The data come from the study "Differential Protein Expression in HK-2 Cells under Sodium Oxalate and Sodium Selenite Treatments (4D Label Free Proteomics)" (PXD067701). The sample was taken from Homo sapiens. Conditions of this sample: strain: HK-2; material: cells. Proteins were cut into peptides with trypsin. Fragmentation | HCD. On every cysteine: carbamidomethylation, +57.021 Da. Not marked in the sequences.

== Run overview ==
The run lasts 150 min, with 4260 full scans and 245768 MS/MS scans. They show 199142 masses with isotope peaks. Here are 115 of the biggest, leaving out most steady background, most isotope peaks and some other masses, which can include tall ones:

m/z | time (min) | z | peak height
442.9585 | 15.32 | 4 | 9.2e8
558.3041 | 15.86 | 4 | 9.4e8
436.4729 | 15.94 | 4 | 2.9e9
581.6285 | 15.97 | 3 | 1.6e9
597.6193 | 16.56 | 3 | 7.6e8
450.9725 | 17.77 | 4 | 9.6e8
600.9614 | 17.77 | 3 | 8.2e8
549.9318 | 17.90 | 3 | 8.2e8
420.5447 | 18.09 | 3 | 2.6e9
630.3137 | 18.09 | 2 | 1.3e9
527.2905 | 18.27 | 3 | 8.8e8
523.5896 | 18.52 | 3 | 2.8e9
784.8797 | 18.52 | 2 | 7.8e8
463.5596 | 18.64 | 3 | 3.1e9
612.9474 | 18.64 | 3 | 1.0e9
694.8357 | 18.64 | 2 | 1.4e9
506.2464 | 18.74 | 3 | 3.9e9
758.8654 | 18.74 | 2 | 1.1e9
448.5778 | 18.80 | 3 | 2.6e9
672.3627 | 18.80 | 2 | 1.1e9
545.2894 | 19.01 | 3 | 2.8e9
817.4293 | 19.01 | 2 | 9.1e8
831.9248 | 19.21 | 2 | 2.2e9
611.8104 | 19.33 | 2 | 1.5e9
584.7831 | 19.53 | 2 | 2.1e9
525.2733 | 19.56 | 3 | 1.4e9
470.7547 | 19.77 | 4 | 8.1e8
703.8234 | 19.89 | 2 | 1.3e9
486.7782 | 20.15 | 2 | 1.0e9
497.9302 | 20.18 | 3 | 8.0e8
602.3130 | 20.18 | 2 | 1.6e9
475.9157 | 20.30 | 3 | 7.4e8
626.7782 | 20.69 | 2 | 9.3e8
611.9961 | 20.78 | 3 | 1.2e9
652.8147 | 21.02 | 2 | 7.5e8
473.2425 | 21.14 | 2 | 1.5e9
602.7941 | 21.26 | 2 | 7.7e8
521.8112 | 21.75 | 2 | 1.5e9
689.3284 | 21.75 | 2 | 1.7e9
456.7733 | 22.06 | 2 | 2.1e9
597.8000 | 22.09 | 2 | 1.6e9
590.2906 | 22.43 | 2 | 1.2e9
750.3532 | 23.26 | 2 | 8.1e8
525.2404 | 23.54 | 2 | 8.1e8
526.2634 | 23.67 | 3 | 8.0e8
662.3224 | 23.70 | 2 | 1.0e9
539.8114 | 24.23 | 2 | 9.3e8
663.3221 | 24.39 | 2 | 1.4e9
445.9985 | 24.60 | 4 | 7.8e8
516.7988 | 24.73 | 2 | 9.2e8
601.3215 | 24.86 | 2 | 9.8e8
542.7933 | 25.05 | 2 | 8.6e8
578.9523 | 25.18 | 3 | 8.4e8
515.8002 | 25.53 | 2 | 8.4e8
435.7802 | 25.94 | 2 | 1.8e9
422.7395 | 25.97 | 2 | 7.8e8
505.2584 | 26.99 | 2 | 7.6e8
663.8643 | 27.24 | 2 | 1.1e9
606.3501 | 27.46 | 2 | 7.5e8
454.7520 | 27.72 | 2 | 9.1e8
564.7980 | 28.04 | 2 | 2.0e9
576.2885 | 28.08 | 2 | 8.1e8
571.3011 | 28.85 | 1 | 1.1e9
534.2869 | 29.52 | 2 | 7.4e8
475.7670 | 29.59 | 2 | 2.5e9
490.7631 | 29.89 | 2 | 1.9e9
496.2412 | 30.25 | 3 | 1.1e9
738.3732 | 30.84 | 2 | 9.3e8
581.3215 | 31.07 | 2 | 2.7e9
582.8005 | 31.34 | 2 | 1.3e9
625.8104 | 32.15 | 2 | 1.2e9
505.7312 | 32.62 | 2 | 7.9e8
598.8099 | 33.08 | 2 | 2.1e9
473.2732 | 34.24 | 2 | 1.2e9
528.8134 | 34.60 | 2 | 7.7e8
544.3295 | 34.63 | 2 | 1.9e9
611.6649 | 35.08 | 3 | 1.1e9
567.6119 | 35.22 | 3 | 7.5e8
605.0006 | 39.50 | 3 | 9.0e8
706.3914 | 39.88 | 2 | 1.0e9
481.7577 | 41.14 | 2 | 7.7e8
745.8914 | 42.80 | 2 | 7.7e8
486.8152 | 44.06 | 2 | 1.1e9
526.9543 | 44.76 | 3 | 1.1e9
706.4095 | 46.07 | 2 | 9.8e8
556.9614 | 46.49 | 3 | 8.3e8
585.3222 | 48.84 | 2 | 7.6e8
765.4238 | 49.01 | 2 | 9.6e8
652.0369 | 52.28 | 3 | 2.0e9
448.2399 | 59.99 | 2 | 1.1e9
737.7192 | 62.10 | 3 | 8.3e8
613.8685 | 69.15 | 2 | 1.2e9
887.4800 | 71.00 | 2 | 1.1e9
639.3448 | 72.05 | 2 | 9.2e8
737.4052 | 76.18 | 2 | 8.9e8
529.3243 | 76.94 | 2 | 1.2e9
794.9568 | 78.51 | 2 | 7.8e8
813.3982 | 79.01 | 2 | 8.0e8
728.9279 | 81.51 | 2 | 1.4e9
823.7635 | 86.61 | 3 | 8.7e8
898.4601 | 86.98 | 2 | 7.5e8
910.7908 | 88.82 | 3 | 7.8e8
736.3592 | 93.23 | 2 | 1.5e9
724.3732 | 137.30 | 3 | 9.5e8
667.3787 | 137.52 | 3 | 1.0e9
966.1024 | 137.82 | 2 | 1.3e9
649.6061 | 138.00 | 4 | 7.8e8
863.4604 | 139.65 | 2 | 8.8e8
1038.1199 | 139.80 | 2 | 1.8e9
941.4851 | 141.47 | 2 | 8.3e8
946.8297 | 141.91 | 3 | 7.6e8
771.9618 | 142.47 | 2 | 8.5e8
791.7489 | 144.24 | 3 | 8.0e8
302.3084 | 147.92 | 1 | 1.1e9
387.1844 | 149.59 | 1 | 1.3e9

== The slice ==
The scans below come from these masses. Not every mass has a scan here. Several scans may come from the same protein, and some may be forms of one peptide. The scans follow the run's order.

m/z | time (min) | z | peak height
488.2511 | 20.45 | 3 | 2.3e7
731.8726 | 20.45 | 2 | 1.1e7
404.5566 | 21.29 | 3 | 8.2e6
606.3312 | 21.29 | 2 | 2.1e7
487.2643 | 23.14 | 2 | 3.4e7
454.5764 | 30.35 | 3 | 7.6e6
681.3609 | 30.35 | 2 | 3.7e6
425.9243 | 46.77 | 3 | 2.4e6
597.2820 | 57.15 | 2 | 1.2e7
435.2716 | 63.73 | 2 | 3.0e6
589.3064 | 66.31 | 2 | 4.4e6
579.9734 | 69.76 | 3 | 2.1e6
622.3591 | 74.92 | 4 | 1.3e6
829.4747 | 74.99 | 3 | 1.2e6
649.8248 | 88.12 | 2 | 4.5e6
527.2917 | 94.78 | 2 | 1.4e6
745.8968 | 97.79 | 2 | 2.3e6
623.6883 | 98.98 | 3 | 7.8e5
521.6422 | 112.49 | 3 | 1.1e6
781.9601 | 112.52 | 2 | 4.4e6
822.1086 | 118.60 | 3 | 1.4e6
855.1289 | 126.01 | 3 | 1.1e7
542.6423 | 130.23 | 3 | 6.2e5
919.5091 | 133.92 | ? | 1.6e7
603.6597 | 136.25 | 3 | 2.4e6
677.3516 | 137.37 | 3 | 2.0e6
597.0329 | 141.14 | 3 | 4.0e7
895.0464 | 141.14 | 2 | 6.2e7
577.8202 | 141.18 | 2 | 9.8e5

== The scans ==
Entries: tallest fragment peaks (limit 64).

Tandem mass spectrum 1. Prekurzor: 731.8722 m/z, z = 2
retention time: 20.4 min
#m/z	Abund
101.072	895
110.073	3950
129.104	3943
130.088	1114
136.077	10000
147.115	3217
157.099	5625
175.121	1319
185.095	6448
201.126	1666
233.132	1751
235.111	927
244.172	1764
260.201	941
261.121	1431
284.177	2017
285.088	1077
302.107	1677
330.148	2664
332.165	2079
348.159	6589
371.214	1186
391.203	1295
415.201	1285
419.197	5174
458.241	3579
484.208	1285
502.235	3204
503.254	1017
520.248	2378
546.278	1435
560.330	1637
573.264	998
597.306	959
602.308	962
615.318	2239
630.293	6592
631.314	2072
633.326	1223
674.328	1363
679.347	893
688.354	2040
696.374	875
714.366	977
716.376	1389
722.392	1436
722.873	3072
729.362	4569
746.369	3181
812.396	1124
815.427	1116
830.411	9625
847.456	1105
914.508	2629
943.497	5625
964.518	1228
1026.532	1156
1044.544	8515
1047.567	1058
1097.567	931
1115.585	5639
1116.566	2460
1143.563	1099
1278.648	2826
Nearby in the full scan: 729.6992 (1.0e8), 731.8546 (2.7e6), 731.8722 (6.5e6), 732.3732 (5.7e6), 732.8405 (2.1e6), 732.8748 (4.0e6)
Match: SPYATLTVGDSSHK
Conf.: 99%
Next best: -
From: Extended synaptotagmin-1 (ESYT1, Q9BSJ8)
Matched peaks: 110.07 -> imm H, 129.10 -> y1-H2O, 130.09 -> y1-NH3, 136.08 -> imm Y, 147.12 -> y1, 157.10 -> a2, 185.10 -> b2, 201.13 -> internal TV, 235.11 -> internal YA, 284.18 -> y2, 330.15 -> b3-H2O, 332.17 -> internal PYA, 348.16 -> b3, 391.20 -> a4, 419.20 -> b4, 458.24 -> y4, 502.24 -> b5-H2O, 520.25 -> b5, 573.26 -> y5, 615.32 -> b6-H2O, 630.29 -> y6, 631.31 -> y12-NH3^2, 633.33 -> b6, 679.35 -> y13-H2O^2, 688.35 -> y13^2, 716.38 -> b7-H2O, 722.87 -> prec-H2O^2, 729.36 -> y7, 812.40 -> y8-H2O, 830.41 -> y8, 943.50 -> y9, 1026.53 -> y10-H2O, 1044.54 -> y10, 1097.57 -> y11-H2O, 1115.59 -> y11, 1278.65 -> y12

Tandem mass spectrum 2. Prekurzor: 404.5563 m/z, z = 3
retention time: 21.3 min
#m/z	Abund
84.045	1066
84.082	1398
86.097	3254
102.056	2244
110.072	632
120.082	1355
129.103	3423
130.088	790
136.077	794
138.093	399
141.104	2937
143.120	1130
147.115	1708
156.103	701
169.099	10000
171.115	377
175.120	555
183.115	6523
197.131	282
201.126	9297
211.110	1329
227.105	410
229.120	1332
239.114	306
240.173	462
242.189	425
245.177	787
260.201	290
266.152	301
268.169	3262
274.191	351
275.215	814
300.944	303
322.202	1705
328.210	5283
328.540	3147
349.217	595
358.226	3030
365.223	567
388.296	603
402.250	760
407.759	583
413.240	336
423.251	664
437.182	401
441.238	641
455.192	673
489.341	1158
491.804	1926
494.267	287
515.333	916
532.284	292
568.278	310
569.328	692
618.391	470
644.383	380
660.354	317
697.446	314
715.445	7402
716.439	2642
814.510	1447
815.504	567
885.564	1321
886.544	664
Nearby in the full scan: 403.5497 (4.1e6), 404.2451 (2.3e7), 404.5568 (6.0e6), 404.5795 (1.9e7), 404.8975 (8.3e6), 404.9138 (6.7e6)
Match: HTESLELQVR
Conf.: 90%
Next best: -
From: Extended synaptotagmin-1 (ESYT1, Q9BSJ8)
Matched peaks: 84.05 -> imm E-H2O, 86.10 -> imm L/I, 102.06 -> imm E, 110.07 -> imm H, 175.12 -> y1, 239.11 -> b2, 274.19 -> y2, 402.25 -> y3, 437.18 -> b4-H2O, 455.19 -> b4, 515.33 -> y4, 568.28 -> b5, 644.38 -> y5

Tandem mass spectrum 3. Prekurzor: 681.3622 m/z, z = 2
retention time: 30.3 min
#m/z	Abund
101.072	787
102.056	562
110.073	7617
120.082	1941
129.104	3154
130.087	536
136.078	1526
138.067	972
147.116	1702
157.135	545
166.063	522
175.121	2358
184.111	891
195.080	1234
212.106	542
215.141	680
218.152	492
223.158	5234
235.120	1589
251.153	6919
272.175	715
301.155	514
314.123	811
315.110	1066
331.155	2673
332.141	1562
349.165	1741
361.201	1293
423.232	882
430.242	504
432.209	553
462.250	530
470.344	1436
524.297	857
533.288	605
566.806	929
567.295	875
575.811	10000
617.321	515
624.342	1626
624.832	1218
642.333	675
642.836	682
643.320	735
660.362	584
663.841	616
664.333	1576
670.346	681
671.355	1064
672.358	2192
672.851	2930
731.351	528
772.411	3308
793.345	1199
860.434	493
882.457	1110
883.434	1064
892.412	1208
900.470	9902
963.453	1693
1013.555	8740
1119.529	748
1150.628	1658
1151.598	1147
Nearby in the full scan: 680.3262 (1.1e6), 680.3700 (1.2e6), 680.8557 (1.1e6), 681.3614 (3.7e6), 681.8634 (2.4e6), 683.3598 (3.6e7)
Match: NPHLQTFTFTR
Conf.: 99%
Next best: -
From: Extended synaptotagmin-1 (ESYT1, Q9BSJ8)
Matched peaks: 101.07 -> imm Q, 110.07 -> imm H, 120.08 -> imm F, 175.12 -> y1, 184.11 -> a2, 195.08 -> b2-NH3, 212.11 -> b2, 223.16 -> internal HL-CO, 235.12 -> internal PH, 251.15 -> internal HL, 331.16 -> b3-H2O, 332.14 -> b3-NH3, 349.17 -> b3, 423.23 -> y3, 462.25 -> b4, 524.30 -> y4, 566.81 -> y9-H2O^2, 567.30 -> y9-NH3^2, 575.81 -> y9^2, 624.34 -> y10^2, 671.36 -> y5, 672.36 -> prec-H2O^2, 672.85 -> prec-NH3^2, 772.41 -> y6, 882.46 -> y7-H2O, 883.43 -> y7-NH3, 900.47 -> y7, 1013.56 -> y8, 1150.63 -> y9

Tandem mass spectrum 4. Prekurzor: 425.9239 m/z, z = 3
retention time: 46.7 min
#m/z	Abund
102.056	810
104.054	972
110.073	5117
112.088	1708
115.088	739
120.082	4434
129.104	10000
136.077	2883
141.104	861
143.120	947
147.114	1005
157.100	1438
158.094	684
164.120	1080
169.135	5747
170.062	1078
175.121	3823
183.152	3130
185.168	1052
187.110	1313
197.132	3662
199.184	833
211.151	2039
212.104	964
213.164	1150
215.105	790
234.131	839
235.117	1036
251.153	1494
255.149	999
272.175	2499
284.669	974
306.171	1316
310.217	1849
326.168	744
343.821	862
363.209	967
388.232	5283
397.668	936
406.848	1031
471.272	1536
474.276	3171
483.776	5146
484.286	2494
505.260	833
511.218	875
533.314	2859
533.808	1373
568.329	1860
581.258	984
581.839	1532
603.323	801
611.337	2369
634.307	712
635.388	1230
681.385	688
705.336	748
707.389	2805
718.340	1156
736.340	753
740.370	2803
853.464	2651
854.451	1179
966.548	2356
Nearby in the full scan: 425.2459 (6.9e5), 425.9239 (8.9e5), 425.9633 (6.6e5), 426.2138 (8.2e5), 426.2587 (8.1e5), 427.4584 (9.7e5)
Match: IPVLLEHGLER
Conf.: 99%
Next best: -
From: DNA ligase 1 (LIG1, P18858)
Matched peaks: 102.06 -> imm E, 110.07 -> imm H, 112.09 -> imm R-NH3, 158.09 -> y1-NH3, 175.12 -> y1, 183.15 -> a2, 211.15 -> b2, 306.17 -> y5^2, 310.22 -> b3, 388.23 -> y10^3, 474.28 -> y4, 483.78 -> y8^2, 533.31 -> y9^2, 581.84 -> y10^2, 611.34 -> y5, 740.37 -> y6, 853.46 -> y7, 966.55 -> y8

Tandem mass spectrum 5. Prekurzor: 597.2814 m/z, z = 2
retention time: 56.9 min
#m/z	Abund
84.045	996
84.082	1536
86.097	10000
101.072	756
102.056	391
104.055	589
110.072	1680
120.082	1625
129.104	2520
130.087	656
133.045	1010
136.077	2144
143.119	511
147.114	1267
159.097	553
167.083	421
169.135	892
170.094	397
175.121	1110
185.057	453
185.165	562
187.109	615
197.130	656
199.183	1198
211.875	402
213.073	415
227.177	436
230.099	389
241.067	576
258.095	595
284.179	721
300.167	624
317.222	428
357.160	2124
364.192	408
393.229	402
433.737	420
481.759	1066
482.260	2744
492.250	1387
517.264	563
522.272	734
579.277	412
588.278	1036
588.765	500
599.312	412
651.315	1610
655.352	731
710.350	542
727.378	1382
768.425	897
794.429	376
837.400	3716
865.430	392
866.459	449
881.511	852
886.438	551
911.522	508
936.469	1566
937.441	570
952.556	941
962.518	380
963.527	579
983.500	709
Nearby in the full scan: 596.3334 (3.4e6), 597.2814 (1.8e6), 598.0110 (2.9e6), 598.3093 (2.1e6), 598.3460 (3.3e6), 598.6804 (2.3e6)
Match: CPVWEEAFR
Conf.: 99%
Next best: -
From: Extended synaptotagmin-1 (ESYT1, Q9BSJ8)
Matched peaks: 84.05 -> imm E-H2O, 102.06 -> imm E, 120.08 -> imm F, 133.05 -> a1, 175.12 -> y1, 230.10 -> a2, 258.10 -> b2, 357.16 -> b3, 393.23 -> y3, 517.26 -> y8^2, 522.27 -> y4, 588.28 -> prec-H2O^2, 588.77 -> prec-NH3^2, 651.32 -> y5, 837.40 -> y6, 936.47 -> y7

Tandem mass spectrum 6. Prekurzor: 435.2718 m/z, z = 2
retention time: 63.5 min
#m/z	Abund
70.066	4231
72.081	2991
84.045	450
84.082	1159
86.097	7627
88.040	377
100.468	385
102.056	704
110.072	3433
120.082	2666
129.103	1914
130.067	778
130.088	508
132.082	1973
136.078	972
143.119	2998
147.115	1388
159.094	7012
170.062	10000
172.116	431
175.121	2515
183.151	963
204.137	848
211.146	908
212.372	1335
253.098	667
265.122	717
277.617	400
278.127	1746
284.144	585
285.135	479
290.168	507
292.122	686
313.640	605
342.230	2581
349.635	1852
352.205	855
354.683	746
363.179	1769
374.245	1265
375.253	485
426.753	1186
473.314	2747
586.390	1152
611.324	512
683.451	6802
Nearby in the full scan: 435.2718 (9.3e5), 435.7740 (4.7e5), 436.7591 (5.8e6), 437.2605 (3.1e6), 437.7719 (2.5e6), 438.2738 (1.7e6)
Match: WPIVGLGK
Conf.: 99%
Next best: -
From: Transmembrane protein 245 (TMEM245, Q9H330)
Matched peaks: 70.07 -> imm P, 72.08 -> imm V, 84.08 -> imm K-NH3, 86.10 -> imm L/I, 129.10 -> y1-H2O, 130.09 -> y1-NH3, 147.12 -> y1, 159.09 -> imm W, 183.15 -> internal PI-CO, 204.14 -> y2, 211.15 -> internal PI, 284.14 -> b2, 342.23 -> y7^2, 374.25 -> y4, 426.75 -> prec-NH3^2, 473.31 -> y5, 683.45 -> y7

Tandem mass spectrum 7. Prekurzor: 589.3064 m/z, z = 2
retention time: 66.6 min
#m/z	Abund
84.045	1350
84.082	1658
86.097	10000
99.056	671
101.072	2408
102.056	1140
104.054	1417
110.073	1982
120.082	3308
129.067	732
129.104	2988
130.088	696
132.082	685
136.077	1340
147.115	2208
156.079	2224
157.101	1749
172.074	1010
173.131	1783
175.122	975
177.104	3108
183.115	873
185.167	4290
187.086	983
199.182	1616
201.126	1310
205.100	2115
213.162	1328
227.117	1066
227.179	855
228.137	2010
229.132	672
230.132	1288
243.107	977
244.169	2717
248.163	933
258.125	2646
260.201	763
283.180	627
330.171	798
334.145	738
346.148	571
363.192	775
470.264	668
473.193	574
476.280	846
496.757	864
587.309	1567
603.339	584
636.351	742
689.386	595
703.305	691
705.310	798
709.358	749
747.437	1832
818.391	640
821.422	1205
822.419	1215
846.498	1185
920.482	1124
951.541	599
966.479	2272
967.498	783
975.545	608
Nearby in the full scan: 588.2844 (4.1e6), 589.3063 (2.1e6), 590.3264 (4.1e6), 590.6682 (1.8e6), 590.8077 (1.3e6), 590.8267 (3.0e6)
Match: AWVSFPDVEK
Conf.: 35%
Next best: other 65%
From: Extended synaptotagmin-1 (ESYT1, Q9BSJ8), if the peptide is right
Matched peaks: 84.05 -> imm E-H2O, 84.08 -> imm K-NH3, 102.06 -> imm E, 120.08 -> imm F, 129.10 -> y1-H2O, 130.09 -> y1-NH3, 147.12 -> y1, 230.13 -> a2, 258.13 -> b2, 587.31 -> y5, 920.48 -> y8

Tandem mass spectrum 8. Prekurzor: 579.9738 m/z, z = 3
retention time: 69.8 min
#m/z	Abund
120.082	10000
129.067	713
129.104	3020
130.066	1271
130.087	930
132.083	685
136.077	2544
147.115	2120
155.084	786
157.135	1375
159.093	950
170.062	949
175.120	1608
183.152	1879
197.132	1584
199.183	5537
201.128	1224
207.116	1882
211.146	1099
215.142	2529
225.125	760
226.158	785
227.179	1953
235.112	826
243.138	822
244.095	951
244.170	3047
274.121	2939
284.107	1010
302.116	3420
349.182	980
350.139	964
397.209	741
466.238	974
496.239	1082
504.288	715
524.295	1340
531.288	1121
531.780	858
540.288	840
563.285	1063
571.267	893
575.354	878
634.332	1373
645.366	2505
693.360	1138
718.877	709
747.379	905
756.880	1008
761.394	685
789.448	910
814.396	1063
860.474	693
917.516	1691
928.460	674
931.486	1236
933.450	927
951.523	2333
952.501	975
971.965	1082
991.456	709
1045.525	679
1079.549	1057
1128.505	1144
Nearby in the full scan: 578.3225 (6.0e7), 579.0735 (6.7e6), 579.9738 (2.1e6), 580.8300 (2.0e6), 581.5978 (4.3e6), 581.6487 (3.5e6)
Match: DWFPLQGGQGQVHLR
Conf.: 60%
Next best: other 40%
From: Extended synaptotagmin-1 (ESYT1, Q9BSJ8), if the peptide is right
Matched peaks: 120.08 -> imm F, 159.09 -> imm W, 175.12 -> y1, 274.12 -> a2, 284.11 -> b2-H2O, 302.12 -> b2, 531.78 -> y10-NH3^2, 540.29 -> y10^2, 645.37 -> y12^2, 951.52 -> y9, 1079.55 -> y10

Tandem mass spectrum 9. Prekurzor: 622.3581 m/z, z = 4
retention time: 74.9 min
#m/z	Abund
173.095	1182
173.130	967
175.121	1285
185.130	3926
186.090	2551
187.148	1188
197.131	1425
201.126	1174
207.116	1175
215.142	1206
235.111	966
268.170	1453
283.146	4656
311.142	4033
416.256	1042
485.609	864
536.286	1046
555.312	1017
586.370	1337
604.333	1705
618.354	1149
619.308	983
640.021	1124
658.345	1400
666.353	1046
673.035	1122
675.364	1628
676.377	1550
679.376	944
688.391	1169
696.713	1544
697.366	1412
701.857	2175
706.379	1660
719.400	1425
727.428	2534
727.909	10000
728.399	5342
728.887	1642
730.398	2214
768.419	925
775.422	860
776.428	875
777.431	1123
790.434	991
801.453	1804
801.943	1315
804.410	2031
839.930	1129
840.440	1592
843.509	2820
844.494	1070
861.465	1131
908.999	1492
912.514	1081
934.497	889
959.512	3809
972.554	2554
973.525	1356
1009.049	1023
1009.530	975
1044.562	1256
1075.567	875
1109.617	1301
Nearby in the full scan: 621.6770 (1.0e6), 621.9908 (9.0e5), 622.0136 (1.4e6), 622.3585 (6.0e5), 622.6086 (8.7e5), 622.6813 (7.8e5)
Match: ALLTAVTSQHIEIHEGTVLQAVR
Conf.: 99%
Next best: -
From: Brefeldin A-inhibited guanine nucleotide-exchange protein 1 (ARFGEF1, Q9Y6D6)
Matched peaks: 175.12 -> y1, 185.13 -> b2, 555.31 -> y10^2, 586.37 -> y5, 640.02 -> y17^3, 673.04 -> y18^3, 676.38 -> y12^2, 696.71 -> y19^3, 730.40 -> y20^3, 801.45 -> y14^2, 843.51 -> y8, 909.00 -> y16^2, 959.51 -> y17^2, 972.55 -> y9, 1009.05 -> y18^2, 1044.56 -> y19^2, 1109.62 -> y10

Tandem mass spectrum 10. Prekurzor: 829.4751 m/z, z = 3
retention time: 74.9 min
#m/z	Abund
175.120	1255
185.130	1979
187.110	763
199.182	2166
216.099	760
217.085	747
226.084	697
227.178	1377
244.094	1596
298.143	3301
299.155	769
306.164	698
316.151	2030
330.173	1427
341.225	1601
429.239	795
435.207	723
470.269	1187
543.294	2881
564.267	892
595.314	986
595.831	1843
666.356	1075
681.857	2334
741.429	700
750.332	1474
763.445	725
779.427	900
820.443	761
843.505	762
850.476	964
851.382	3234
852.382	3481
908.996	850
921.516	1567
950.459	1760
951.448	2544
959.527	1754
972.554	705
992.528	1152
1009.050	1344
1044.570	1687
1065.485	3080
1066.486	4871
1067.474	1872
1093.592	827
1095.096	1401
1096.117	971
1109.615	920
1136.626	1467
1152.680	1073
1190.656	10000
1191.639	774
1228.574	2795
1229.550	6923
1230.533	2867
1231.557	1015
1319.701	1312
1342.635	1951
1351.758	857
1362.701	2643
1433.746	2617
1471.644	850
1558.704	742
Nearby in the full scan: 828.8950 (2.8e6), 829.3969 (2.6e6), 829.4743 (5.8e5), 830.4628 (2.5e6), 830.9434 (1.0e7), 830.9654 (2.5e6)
Same neutral mass as scan 9, in a different charge state and at about the same time. The peaks in common include that scan's y1, y8, y9, y10, y16^2, y17^2, y18^2 and y19^2.
Match: ALLTAVTSQHIEIHEGTVLQAVR
Conf.: 90%
Next best: -
From: Brefeldin A-inhibited guanine nucleotide-exchange protein 1 (ARFGEF1, Q9Y6D6)
Matched peaks: 175.12 -> y1, 185.13 -> b2, 843.51 -> y8, 909.00 -> y16^2, 959.53 -> y17^2, 972.55 -> y9, 1009.05 -> y18^2, 1044.57 -> y19^2, 1095.10 -> y20^2, 1109.62 -> y10, 1351.76 -> y12

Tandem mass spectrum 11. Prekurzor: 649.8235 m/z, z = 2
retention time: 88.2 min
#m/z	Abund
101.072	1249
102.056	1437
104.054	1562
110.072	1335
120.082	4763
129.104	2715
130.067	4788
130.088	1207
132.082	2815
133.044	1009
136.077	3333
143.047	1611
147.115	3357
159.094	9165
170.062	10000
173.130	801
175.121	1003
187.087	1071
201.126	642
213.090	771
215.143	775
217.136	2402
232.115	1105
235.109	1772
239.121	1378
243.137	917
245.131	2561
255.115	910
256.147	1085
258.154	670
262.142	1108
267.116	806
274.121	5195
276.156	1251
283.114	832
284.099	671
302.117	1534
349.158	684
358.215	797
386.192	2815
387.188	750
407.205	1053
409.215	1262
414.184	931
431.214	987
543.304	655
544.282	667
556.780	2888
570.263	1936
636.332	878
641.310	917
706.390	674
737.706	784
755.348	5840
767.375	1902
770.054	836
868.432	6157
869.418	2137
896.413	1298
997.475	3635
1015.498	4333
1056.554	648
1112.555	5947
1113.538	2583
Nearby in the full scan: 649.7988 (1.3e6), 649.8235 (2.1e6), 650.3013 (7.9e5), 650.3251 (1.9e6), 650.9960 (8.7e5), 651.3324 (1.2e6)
Match: WPFLGQYMEK
Conf.: 99%
Next best: -
From: Extended synaptotagmin-1 (ESYT1, Q9BSJ8)
Matched peaks: 101.07 -> imm Q, 102.06 -> imm E, 104.05 -> imm M, 120.08 -> imm F, 129.10 -> y1-H2O, 130.09 -> y1-NH3, 136.08 -> imm Y, 147.12 -> y1, 159.09 -> imm W, 217.14 -> internal PF-CO, 245.13 -> internal PF, 256.15 -> a2, 276.16 -> y2, 358.22 -> internal PFL, 407.21 -> y3, 431.21 -> b3, 556.78 -> y9^2, 570.26 -> y4, 641.31 -> prec-NH3^2, 755.35 -> y6, 868.43 -> y7, 997.48 -> y8-H2O, 1015.50 -> y8, 1112.56 -> y9

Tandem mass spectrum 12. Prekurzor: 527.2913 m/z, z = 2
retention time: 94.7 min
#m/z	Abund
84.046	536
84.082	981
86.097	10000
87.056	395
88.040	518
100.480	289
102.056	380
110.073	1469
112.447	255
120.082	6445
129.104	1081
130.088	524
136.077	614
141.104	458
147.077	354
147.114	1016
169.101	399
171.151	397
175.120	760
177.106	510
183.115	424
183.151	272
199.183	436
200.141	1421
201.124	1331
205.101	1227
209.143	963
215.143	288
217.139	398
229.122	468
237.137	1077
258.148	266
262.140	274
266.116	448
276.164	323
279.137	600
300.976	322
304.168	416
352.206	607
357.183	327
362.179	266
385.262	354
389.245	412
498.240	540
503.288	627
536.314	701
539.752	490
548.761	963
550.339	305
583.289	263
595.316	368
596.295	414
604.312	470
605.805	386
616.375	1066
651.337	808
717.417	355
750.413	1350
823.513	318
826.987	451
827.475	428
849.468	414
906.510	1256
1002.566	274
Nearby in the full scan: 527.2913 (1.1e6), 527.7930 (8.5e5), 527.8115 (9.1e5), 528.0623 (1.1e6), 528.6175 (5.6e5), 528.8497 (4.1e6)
Match: FGVVDFLEK
Conf.: 99%
Next best: -
From: Transmembrane protein 245 (TMEM245, Q9H330)
Matched peaks: 84.05 -> imm E-H2O, 84.08 -> imm K-NH3, 86.10 -> imm L/I, 88.04 -> imm D, 102.06 -> imm E, 120.08 -> imm F, 129.10 -> y1-H2O, 130.09 -> y1-NH3, 147.11 -> y1, 177.11 -> a2, 205.10 -> b2, 258.15 -> y2-H2O, 276.16 -> y2, 304.17 -> b3, 389.25 -> y3, 536.31 -> y4, 651.34 -> y5, 750.41 -> y6, 849.47 -> y7, 906.51 -> y8

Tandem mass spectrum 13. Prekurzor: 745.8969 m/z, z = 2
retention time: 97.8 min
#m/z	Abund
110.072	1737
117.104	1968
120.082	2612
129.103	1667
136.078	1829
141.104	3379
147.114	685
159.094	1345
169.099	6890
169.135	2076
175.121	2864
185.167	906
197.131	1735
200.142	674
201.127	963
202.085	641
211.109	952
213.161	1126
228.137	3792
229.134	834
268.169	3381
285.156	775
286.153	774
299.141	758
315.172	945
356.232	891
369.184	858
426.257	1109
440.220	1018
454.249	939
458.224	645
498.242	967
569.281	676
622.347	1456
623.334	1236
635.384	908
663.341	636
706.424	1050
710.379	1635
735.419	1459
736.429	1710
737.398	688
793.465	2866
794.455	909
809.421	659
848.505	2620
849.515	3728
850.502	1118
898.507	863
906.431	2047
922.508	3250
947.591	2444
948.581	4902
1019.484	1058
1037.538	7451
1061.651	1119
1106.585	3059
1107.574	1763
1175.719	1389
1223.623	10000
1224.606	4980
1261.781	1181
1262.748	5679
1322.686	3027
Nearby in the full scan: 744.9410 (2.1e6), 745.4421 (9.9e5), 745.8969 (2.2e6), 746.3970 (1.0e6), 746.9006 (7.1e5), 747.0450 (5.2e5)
Match: APVWDESASFLIR
Conf.: 99%
Next best: -
From: Extended synaptotagmin-1 (ESYT1, Q9BSJ8)
Matched peaks: 120.08 -> imm F, 141.10 -> a2, 159.09 -> imm W, 169.10 -> b2, 169.14 -> internal PV-CO, 175.12 -> y1, 197.13 -> internal PV, 268.17 -> b3, 426.26 -> a4, 454.25 -> b4, 498.24 -> internal PVWD, 569.28 -> b5, 706.42 -> y6, 710.38 -> y12^2, 793.47 -> y7, 922.51 -> y8, 1037.54 -> y9, 1223.62 -> y10, 1322.69 -> y11

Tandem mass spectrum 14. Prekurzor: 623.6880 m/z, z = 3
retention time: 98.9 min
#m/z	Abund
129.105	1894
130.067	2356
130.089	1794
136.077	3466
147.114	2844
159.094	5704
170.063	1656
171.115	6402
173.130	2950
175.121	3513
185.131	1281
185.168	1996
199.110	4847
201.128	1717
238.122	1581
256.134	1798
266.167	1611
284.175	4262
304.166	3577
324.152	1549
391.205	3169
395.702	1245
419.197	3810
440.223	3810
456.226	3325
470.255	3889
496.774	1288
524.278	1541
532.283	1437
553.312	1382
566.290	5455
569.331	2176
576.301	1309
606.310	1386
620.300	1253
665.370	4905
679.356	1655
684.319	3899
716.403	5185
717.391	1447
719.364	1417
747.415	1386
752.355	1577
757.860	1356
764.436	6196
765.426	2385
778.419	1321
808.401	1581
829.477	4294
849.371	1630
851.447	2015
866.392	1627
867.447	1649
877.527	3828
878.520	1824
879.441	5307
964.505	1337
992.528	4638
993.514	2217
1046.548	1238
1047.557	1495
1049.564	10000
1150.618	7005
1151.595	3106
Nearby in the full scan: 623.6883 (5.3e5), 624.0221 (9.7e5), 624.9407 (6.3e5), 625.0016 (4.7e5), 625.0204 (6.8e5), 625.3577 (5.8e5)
Match: SRPDPPSAAILVVYLDR
Conf.: 99%
Next best: -
From: Extended synaptotagmin-1 (ESYT1, Q9BSJ8)
Matched peaks: 136.08 -> imm Y, 175.12 -> y1, 238.12 -> internal PSA-H2O, 256.13 -> internal PSA, 395.70 -> b8-H2O^2, 440.22 -> b9^2, 456.23 -> b4, 496.77 -> b10^2, 553.31 -> b11^2, 566.29 -> y4, 665.37 -> y5, 719.36 -> b7-H2O, 747.42 -> y6-NH3, 764.44 -> y6, 808.40 -> b8, 851.45 -> a9, 877.53 -> y7, 879.44 -> b9, 992.53 -> b10

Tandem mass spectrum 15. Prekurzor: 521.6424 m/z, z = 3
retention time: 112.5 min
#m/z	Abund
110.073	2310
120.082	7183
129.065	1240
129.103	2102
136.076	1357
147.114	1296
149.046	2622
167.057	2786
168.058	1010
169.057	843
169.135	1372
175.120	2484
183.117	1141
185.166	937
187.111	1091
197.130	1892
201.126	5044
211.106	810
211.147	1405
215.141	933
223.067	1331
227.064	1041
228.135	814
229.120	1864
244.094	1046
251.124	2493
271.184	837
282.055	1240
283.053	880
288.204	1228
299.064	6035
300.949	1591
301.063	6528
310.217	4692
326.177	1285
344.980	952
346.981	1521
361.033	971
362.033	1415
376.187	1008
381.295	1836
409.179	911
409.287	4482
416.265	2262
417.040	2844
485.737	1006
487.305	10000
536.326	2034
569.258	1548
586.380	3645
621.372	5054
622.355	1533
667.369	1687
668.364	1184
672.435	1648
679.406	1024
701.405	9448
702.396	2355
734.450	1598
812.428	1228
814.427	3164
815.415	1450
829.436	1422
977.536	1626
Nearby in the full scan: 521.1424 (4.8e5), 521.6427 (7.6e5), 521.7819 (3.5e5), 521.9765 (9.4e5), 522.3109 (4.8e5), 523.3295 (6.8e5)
Match: VPLVPDLQDVAQLR
Conf.: 98%
Next best: -
From: Extended synaptotagmin-1 (ESYT1, Q9BSJ8)
Matched peaks: 169.14 -> a2, 175.12 -> y1, 197.13 -> b2, 271.18 -> y2-NH3, 288.20 -> y2, 310.22 -> b3, 409.29 -> b4, 416.27 -> y3, 487.31 -> y4, 569.26 -> internal PDLQD, 586.38 -> y5, 621.37 -> b6, 701.41 -> y6, 734.45 -> b7, 812.43 -> y7-NH3, 829.44 -> y7, 977.54 -> b9

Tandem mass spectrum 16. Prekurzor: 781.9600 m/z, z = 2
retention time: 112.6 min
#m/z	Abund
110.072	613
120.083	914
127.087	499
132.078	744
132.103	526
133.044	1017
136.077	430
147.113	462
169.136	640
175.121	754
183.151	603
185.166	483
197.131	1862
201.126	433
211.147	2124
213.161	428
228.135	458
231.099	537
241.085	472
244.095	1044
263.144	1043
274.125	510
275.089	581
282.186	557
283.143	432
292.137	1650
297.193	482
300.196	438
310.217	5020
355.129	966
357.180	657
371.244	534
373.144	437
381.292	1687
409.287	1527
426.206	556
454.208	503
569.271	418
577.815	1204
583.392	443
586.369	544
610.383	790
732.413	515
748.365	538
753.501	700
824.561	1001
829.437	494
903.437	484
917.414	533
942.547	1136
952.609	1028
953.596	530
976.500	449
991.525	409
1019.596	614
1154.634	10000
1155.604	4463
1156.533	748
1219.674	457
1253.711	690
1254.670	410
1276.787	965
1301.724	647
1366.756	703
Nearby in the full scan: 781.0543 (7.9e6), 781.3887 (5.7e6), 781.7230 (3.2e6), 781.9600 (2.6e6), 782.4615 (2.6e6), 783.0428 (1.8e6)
Same neutral mass as scan 15, in a different charge state and at about the same time. Recurring here: that scan's b2, b3, b4, y1 and y5.
Match: VPLVPDLQDVAQLR
Conf.: 99%
Next best: -
From: Extended synaptotagmin-1 (ESYT1, Q9BSJ8)
Matched peaks: 169.14 -> a2, 175.12 -> y1, 197.13 -> b2, 310.22 -> b3, 357.18 -> internal DLQ, 381.29 -> a4, 409.29 -> b4, 577.82 -> y10^2, 586.37 -> y5, 732.41 -> y13^2, 942.55 -> y8, 1154.63 -> y10, 1253.71 -> y11, 1366.76 -> y12

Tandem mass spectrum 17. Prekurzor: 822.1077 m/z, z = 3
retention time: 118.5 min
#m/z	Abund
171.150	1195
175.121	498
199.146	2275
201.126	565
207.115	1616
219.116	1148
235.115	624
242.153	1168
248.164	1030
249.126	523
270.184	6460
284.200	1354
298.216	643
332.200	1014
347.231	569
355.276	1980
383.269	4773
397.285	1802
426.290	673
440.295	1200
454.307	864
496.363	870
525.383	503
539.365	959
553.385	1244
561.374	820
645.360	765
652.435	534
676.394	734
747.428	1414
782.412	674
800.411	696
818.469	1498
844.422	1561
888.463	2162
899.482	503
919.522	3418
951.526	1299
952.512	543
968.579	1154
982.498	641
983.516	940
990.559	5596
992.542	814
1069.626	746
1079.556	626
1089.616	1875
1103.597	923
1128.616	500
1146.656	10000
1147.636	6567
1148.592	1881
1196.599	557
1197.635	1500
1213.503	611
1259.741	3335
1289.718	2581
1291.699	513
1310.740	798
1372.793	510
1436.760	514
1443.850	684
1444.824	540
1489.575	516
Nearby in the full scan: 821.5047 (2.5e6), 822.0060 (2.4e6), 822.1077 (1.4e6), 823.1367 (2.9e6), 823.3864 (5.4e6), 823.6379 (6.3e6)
Match: LQASVLDDWFPLQGGQGQVHLR
Conf.: 60%
Next best: other 40%
From: Extended synaptotagmin-1 (ESYT1, Q9BSJ8), if the peptide is right
Matched peaks: 175.12 -> y1, 242.15 -> b2, 645.36 -> y12^2, 951.53 -> y9, 983.52 -> y17^2, 1079.56 -> y10, 1289.72 -> y12, 1436.76 -> y13

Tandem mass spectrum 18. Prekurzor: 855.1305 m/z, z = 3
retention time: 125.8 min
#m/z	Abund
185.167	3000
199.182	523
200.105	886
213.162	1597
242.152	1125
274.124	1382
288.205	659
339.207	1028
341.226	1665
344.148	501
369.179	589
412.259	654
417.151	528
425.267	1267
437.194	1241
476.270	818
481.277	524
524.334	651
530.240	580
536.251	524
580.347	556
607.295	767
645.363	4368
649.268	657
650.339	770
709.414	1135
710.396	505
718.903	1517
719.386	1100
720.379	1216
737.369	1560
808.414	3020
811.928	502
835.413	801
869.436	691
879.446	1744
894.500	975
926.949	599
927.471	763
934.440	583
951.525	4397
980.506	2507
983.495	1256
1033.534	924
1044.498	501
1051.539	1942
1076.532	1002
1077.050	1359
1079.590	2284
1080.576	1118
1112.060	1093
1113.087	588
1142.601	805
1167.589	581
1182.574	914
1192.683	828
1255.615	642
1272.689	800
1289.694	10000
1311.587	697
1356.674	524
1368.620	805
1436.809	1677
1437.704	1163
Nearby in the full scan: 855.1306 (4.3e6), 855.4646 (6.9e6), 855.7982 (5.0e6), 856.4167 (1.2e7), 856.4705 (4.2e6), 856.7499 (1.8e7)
Match: VLQASVLDDWFPLQGGQGQVHLR
Conf.: 99%
Next best: -
From: Extended synaptotagmin-1 (ESYT1, Q9BSJ8)
Matched peaks: 185.17 -> a2, 200.11 -> internal QA, 213.16 -> b2, 242.15 -> internal LQ, 288.21 -> y2, 339.21 -> internal PLQ, 341.23 -> b3, 344.15 -> internal LDD, 412.26 -> b4, 425.27 -> y3, 476.27 -> y9^2, 481.28 -> b5-H2O, 524.33 -> y4, 580.35 -> b6-H2O, 645.36 -> y12^2, 709.41 -> y6, 710.40 -> y13-NH3^2, 718.90 -> y13^2, 811.93 -> y14^2, 869.44 -> y15^2, 894.50 -> y8, 926.95 -> y16^2, 951.53 -> y9, 983.50 -> y17^2, 1076.53 -> y19^2, 1079.59 -> y10, 1112.06 -> y20^2, 1167.59 -> y21-NH3^2, 1192.68 -> y11, 1272.69 -> y12-NH3, 1289.69 -> y12, 1436.81 -> y13

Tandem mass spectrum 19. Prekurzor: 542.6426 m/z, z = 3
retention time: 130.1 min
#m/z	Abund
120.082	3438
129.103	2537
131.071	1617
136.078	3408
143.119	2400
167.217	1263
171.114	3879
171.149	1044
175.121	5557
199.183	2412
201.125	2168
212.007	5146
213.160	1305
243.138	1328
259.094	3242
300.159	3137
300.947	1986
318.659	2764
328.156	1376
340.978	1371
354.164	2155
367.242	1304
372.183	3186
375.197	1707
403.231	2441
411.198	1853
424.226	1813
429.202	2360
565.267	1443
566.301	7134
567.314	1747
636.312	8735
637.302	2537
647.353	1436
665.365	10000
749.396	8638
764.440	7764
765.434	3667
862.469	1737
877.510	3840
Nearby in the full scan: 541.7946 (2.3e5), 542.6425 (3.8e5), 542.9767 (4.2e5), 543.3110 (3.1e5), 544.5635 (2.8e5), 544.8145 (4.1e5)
Relative to scan 14, the neutral mass is about 243.14 Da lighter. Shared peaks include that scan's y1, y4, y5, y6 and y7. Shifted by that mass: that scan's b8 to 565.27 (b6 here), b9 to 636.31 (b7 here), b10 to 749.40 (b8 here).
Match: PDPPSAAILVVYLDR
Conf.: 99%
Next best: -
From: Extended synaptotagmin-1 (ESYT1, Q9BSJ8)
Matched peaks: 136.08 -> imm Y, 175.12 -> y1, 213.16 -> internal LV, 403.23 -> y3, 565.27 -> b6, 566.30 -> y4, 636.31 -> b7, 647.35 -> y5-H2O, 665.37 -> y5, 749.40 -> b8, 764.44 -> y6, 862.47 -> b9, 877.51 -> y7

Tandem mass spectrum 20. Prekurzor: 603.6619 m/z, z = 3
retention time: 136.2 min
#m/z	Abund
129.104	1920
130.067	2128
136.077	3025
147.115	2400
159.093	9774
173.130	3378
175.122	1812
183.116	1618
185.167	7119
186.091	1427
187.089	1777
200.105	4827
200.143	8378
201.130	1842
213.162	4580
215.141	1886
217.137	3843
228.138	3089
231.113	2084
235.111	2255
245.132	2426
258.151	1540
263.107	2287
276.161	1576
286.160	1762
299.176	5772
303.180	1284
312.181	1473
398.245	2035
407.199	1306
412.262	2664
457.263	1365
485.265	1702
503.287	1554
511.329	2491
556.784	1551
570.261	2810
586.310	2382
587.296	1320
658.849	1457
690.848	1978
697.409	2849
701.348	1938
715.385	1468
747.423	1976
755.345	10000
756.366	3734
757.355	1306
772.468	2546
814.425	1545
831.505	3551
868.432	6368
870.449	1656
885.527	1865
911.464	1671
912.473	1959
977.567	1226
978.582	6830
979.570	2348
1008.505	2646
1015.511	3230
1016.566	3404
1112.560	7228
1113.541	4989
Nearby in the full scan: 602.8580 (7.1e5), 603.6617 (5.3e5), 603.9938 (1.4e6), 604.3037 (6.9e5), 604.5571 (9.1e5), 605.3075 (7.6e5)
Relative to scan 11, this peptide measures about 510.33 Da heavier. Shared peaks include scan 11's y2, y3, y4, y6, y7, y8, y9 and y9^2.
Match: IVAQVWPFLGQYMEK
Conf.: 99%
Next best: -
From: Extended synaptotagmin-1 (ESYT1, Q9BSJ8)
Matched peaks: 129.10 -> y1-H2O, 130.07 -> y2-NH3^2, 136.08 -> imm Y, 147.12 -> y1, 159.09 -> imm W, 185.17 -> a2, 213.16 -> b2, 258.15 -> y2-H2O, 276.16 -> y2, 299.18 -> internal VAQ, 398.25 -> internal VAQV, 407.20 -> y3, 412.26 -> b4, 511.33 -> b5, 556.78 -> y9^2, 570.26 -> y4, 690.85 -> y11-NH3^2, 697.41 -> b6, 755.35 -> y6, 868.43 -> y7, 1015.51 -> y8, 1112.56 -> y9

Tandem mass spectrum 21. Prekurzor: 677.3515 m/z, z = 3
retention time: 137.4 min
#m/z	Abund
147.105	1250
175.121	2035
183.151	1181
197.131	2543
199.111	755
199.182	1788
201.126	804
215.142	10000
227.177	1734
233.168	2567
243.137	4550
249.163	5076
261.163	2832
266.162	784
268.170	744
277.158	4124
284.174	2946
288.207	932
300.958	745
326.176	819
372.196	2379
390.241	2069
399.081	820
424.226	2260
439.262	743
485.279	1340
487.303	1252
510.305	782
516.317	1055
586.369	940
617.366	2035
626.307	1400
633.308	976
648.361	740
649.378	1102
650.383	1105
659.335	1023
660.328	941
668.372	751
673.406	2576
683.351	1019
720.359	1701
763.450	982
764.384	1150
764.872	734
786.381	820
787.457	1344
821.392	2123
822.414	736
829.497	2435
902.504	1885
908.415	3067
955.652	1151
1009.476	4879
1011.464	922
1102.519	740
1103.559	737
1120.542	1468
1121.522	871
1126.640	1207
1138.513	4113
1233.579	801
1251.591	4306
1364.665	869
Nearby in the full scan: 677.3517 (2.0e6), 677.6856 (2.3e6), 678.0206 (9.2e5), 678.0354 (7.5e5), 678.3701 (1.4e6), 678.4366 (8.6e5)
Match: EIFLYILETSTSSFDHK
Conf.: 99%
Next best: -
From: Brefeldin A-inhibited guanine nucleotide-exchange protein 1 (ARFGEF1, Q9Y6D6)
Matched peaks: 215.14 -> a2, 243.14 -> b2, 266.16 -> y2-H2O, 284.17 -> y2, 372.20 -> b3-H2O, 390.24 -> internal LYI, 424.23 -> internal FLY, 485.28 -> b4-H2O, 626.31 -> y11^2, 633.31 -> y5, 764.38 -> y13^2, 821.39 -> y7, 908.42 -> y8, 1009.48 -> y9, 1138.51 -> y10, 1233.58 -> y11-H2O, 1251.59 -> y11, 1364.67 -> y12

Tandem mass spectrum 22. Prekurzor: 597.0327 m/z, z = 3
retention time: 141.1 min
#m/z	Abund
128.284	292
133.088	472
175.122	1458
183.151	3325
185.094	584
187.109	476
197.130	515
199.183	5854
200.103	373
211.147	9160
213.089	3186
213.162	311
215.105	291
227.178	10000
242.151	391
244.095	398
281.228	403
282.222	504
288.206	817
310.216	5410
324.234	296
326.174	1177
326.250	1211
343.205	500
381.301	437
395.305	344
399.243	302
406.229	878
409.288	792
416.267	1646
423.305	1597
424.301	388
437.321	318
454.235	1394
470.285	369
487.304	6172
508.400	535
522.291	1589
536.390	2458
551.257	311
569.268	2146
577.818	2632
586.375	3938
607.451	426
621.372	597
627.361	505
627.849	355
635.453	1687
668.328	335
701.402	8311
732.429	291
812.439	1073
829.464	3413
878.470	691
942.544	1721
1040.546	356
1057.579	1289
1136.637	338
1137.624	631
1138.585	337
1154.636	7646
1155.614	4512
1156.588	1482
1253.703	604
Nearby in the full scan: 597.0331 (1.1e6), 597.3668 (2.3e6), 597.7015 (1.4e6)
Compared with scan 16, this peptide measures about 226.17 Da heavier. The peaks in common include scan 16's y1, y5, y8, y10, y10^2, y11 and y13^2. Shifted by that mass: scan 16's b2 to 423.31 (b4 here), b3 to 536.39 (b5 here), b4 to 635.45 (b6 here).
Match: LLVPLVPDLQDVAQLR
Conf.: 99%
Next best: -
From: Extended synaptotagmin-1 (ESYT1, Q9BSJ8)
Matched peaks: 175.12 -> y1, 183.15 -> internal PL-CO, 185.09 -> internal PD-CO, 187.11 -> internal DV-CO, 197.13 -> internal VP, 199.18 -> a2, 200.10 -> internal AQ, 211.15 -> internal PL, 213.09 -> internal PD, 213.16 -> internal LV, 215.11 -> internal DV, 227.18 -> b2, 242.15 -> internal LQ, 244.10 -> internal QD, 288.21 -> y2, 310.22 -> internal LVP, 326.17 -> internal PDL, 326.25 -> b3, 395.31 -> a4, 399.24 -> y3-NH3, 406.23 -> y7-H2O^2, 409.29 -> internal VPLV, 416.27 -> y3, 423.31 -> b4, 454.24 -> internal PDLQ, 470.29 -> y4-NH3, 487.30 -> y4, 536.39 -> b5, 569.27 -> internal PDLQD, 577.82 -> y10^2, 586.38 -> y5, 627.36 -> y11^2, 635.45 -> b6, 701.40 -> y6, 732.43 -> y13^2, 812.44 -> y7-NH3, 829.46 -> y7, 942.54 -> y8, 1040.55 -> y9-NH3, 1057.58 -> y9, 1154.64 -> y10, 1253.70 -> y11

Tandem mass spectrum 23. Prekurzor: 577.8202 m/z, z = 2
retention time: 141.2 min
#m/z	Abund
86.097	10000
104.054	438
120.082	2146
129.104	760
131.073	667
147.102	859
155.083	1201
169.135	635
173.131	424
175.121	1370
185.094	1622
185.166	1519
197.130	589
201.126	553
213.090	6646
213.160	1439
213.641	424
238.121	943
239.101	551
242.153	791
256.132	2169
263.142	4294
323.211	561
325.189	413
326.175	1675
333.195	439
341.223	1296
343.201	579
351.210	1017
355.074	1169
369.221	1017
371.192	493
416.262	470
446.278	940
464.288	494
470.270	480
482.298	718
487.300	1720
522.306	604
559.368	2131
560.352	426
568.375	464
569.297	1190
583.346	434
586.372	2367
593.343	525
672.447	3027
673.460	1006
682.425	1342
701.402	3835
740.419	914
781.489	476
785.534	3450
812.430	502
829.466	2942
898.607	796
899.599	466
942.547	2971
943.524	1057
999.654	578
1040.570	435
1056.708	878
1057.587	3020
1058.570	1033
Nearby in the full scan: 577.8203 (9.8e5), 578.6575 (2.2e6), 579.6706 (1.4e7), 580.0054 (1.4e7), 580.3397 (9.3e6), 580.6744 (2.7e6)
Relative to scan 15, the neutral mass is about 408.28 Da lighter. The peaks in common include that scan's y1, y3, y4, y5 and y6. Shifted by that mass: scan 15's b6 to 213.09 (b2 here), b7 to 326.18 (b3 here).
Match: PDLQDVAQLR
Conf.: 99%
Next best: -
From: Extended synaptotagmin-1 (ESYT1, Q9BSJ8)
Matched peaks: 86.10 -> imm L/I, 175.12 -> y1, 185.09 -> a2, 213.09 -> b2, 242.15 -> internal LQ, 326.18 -> b3, 416.26 -> y3, 487.30 -> y4, 586.37 -> y5, 701.40 -> y6, 812.43 -> y7-NH3, 829.47 -> y7, 942.55 -> y8, 1057.59 -> y9

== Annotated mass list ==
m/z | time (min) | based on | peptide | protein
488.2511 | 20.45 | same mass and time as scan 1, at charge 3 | SPYATLTVGDSSHK | ESYT1
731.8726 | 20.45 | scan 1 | SPYATLTVGDSSHK | ESYT1
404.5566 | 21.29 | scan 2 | HTESLELQVR | ESYT1
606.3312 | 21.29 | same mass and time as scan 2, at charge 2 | HTESLELQVR | ESYT1
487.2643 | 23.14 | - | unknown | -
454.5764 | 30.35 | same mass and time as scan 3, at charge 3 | NPHLQTFTFTR | ESYT1
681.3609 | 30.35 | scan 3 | NPHLQTFTFTR | ESYT1
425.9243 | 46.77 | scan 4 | IPVLLEHGLER | LIG1
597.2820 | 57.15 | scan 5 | CPVWEEAFR | ESYT1
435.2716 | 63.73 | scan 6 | WPIVGLGK | TMEM245
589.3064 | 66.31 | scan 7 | AWVSFPDVEK (only a guess) | ESYT1, if the peptide is right
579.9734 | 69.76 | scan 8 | DWFPLQGGQGQVHLR (uncertain) | ESYT1, if the peptide is right
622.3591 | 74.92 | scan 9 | ALLTAVTSQHIEIHEGTVLQAVR | ARFGEF1
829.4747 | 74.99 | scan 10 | ALLTAVTSQHIEIHEGTVLQAVR | ARFGEF1
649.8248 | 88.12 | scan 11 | WPFLGQYMEK | ESYT1
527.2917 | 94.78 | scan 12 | FGVVDFLEK | TMEM245
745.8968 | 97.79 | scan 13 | APVWDESASFLIR | ESYT1
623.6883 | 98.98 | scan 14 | SRPDPPSAAILVVYLDR | ESYT1
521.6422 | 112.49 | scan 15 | VPLVPDLQDVAQLR | ESYT1
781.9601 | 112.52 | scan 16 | VPLVPDLQDVAQLR | ESYT1
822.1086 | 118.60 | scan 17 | LQASVLDDWFPLQGGQGQVHLR (uncertain) | ESYT1, if the peptide is right
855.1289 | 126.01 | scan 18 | VLQASVLDDWFPLQGGQGQVHLR | ESYT1
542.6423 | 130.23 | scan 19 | PDPPSAAILVVYLDR | ESYT1
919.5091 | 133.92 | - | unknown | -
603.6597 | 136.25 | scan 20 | IVAQVWPFLGQYMEK | ESYT1
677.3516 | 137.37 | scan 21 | EIFLYILETSTSSFDHK | ARFGEF1
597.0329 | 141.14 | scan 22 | LLVPLVPDLQDVAQLR | ESYT1
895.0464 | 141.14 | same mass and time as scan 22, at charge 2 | LLVPLVPDLQDVAQLR | ESYT1
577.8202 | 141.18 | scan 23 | PDLQDVAQLR | ESYT1

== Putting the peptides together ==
- Scans 1, 2, 3, 5, 11, 13, 14, 15, 16, 18, 19, 20, 22 and 23: 13 peptides of Extended synaptotagmin-1 (ESYT1, Q9BSJ8). These scans cover residues 145-159, 173-183, 308-323, 423-445, 470-486, 522-530, 820-833, 842-854 and 857-866 of its 1104 residues. Scans 7, 8 and 17 may belong here too.
- Scans 6 and 12: 2 peptides of Transmembrane protein 245 (TMEM245, Q9H330). These scans cover residues 394-402 and 425-432 of its 879 residues.
- Scans 9, 10 and 21: 2 peptides of Brefeldin A-inhibited guanine nucleotide-exchange protein 1 (ARFGEF1, Q9Y6D6). These scans cover residues 154-176 and 529-545 of its 1849 residues.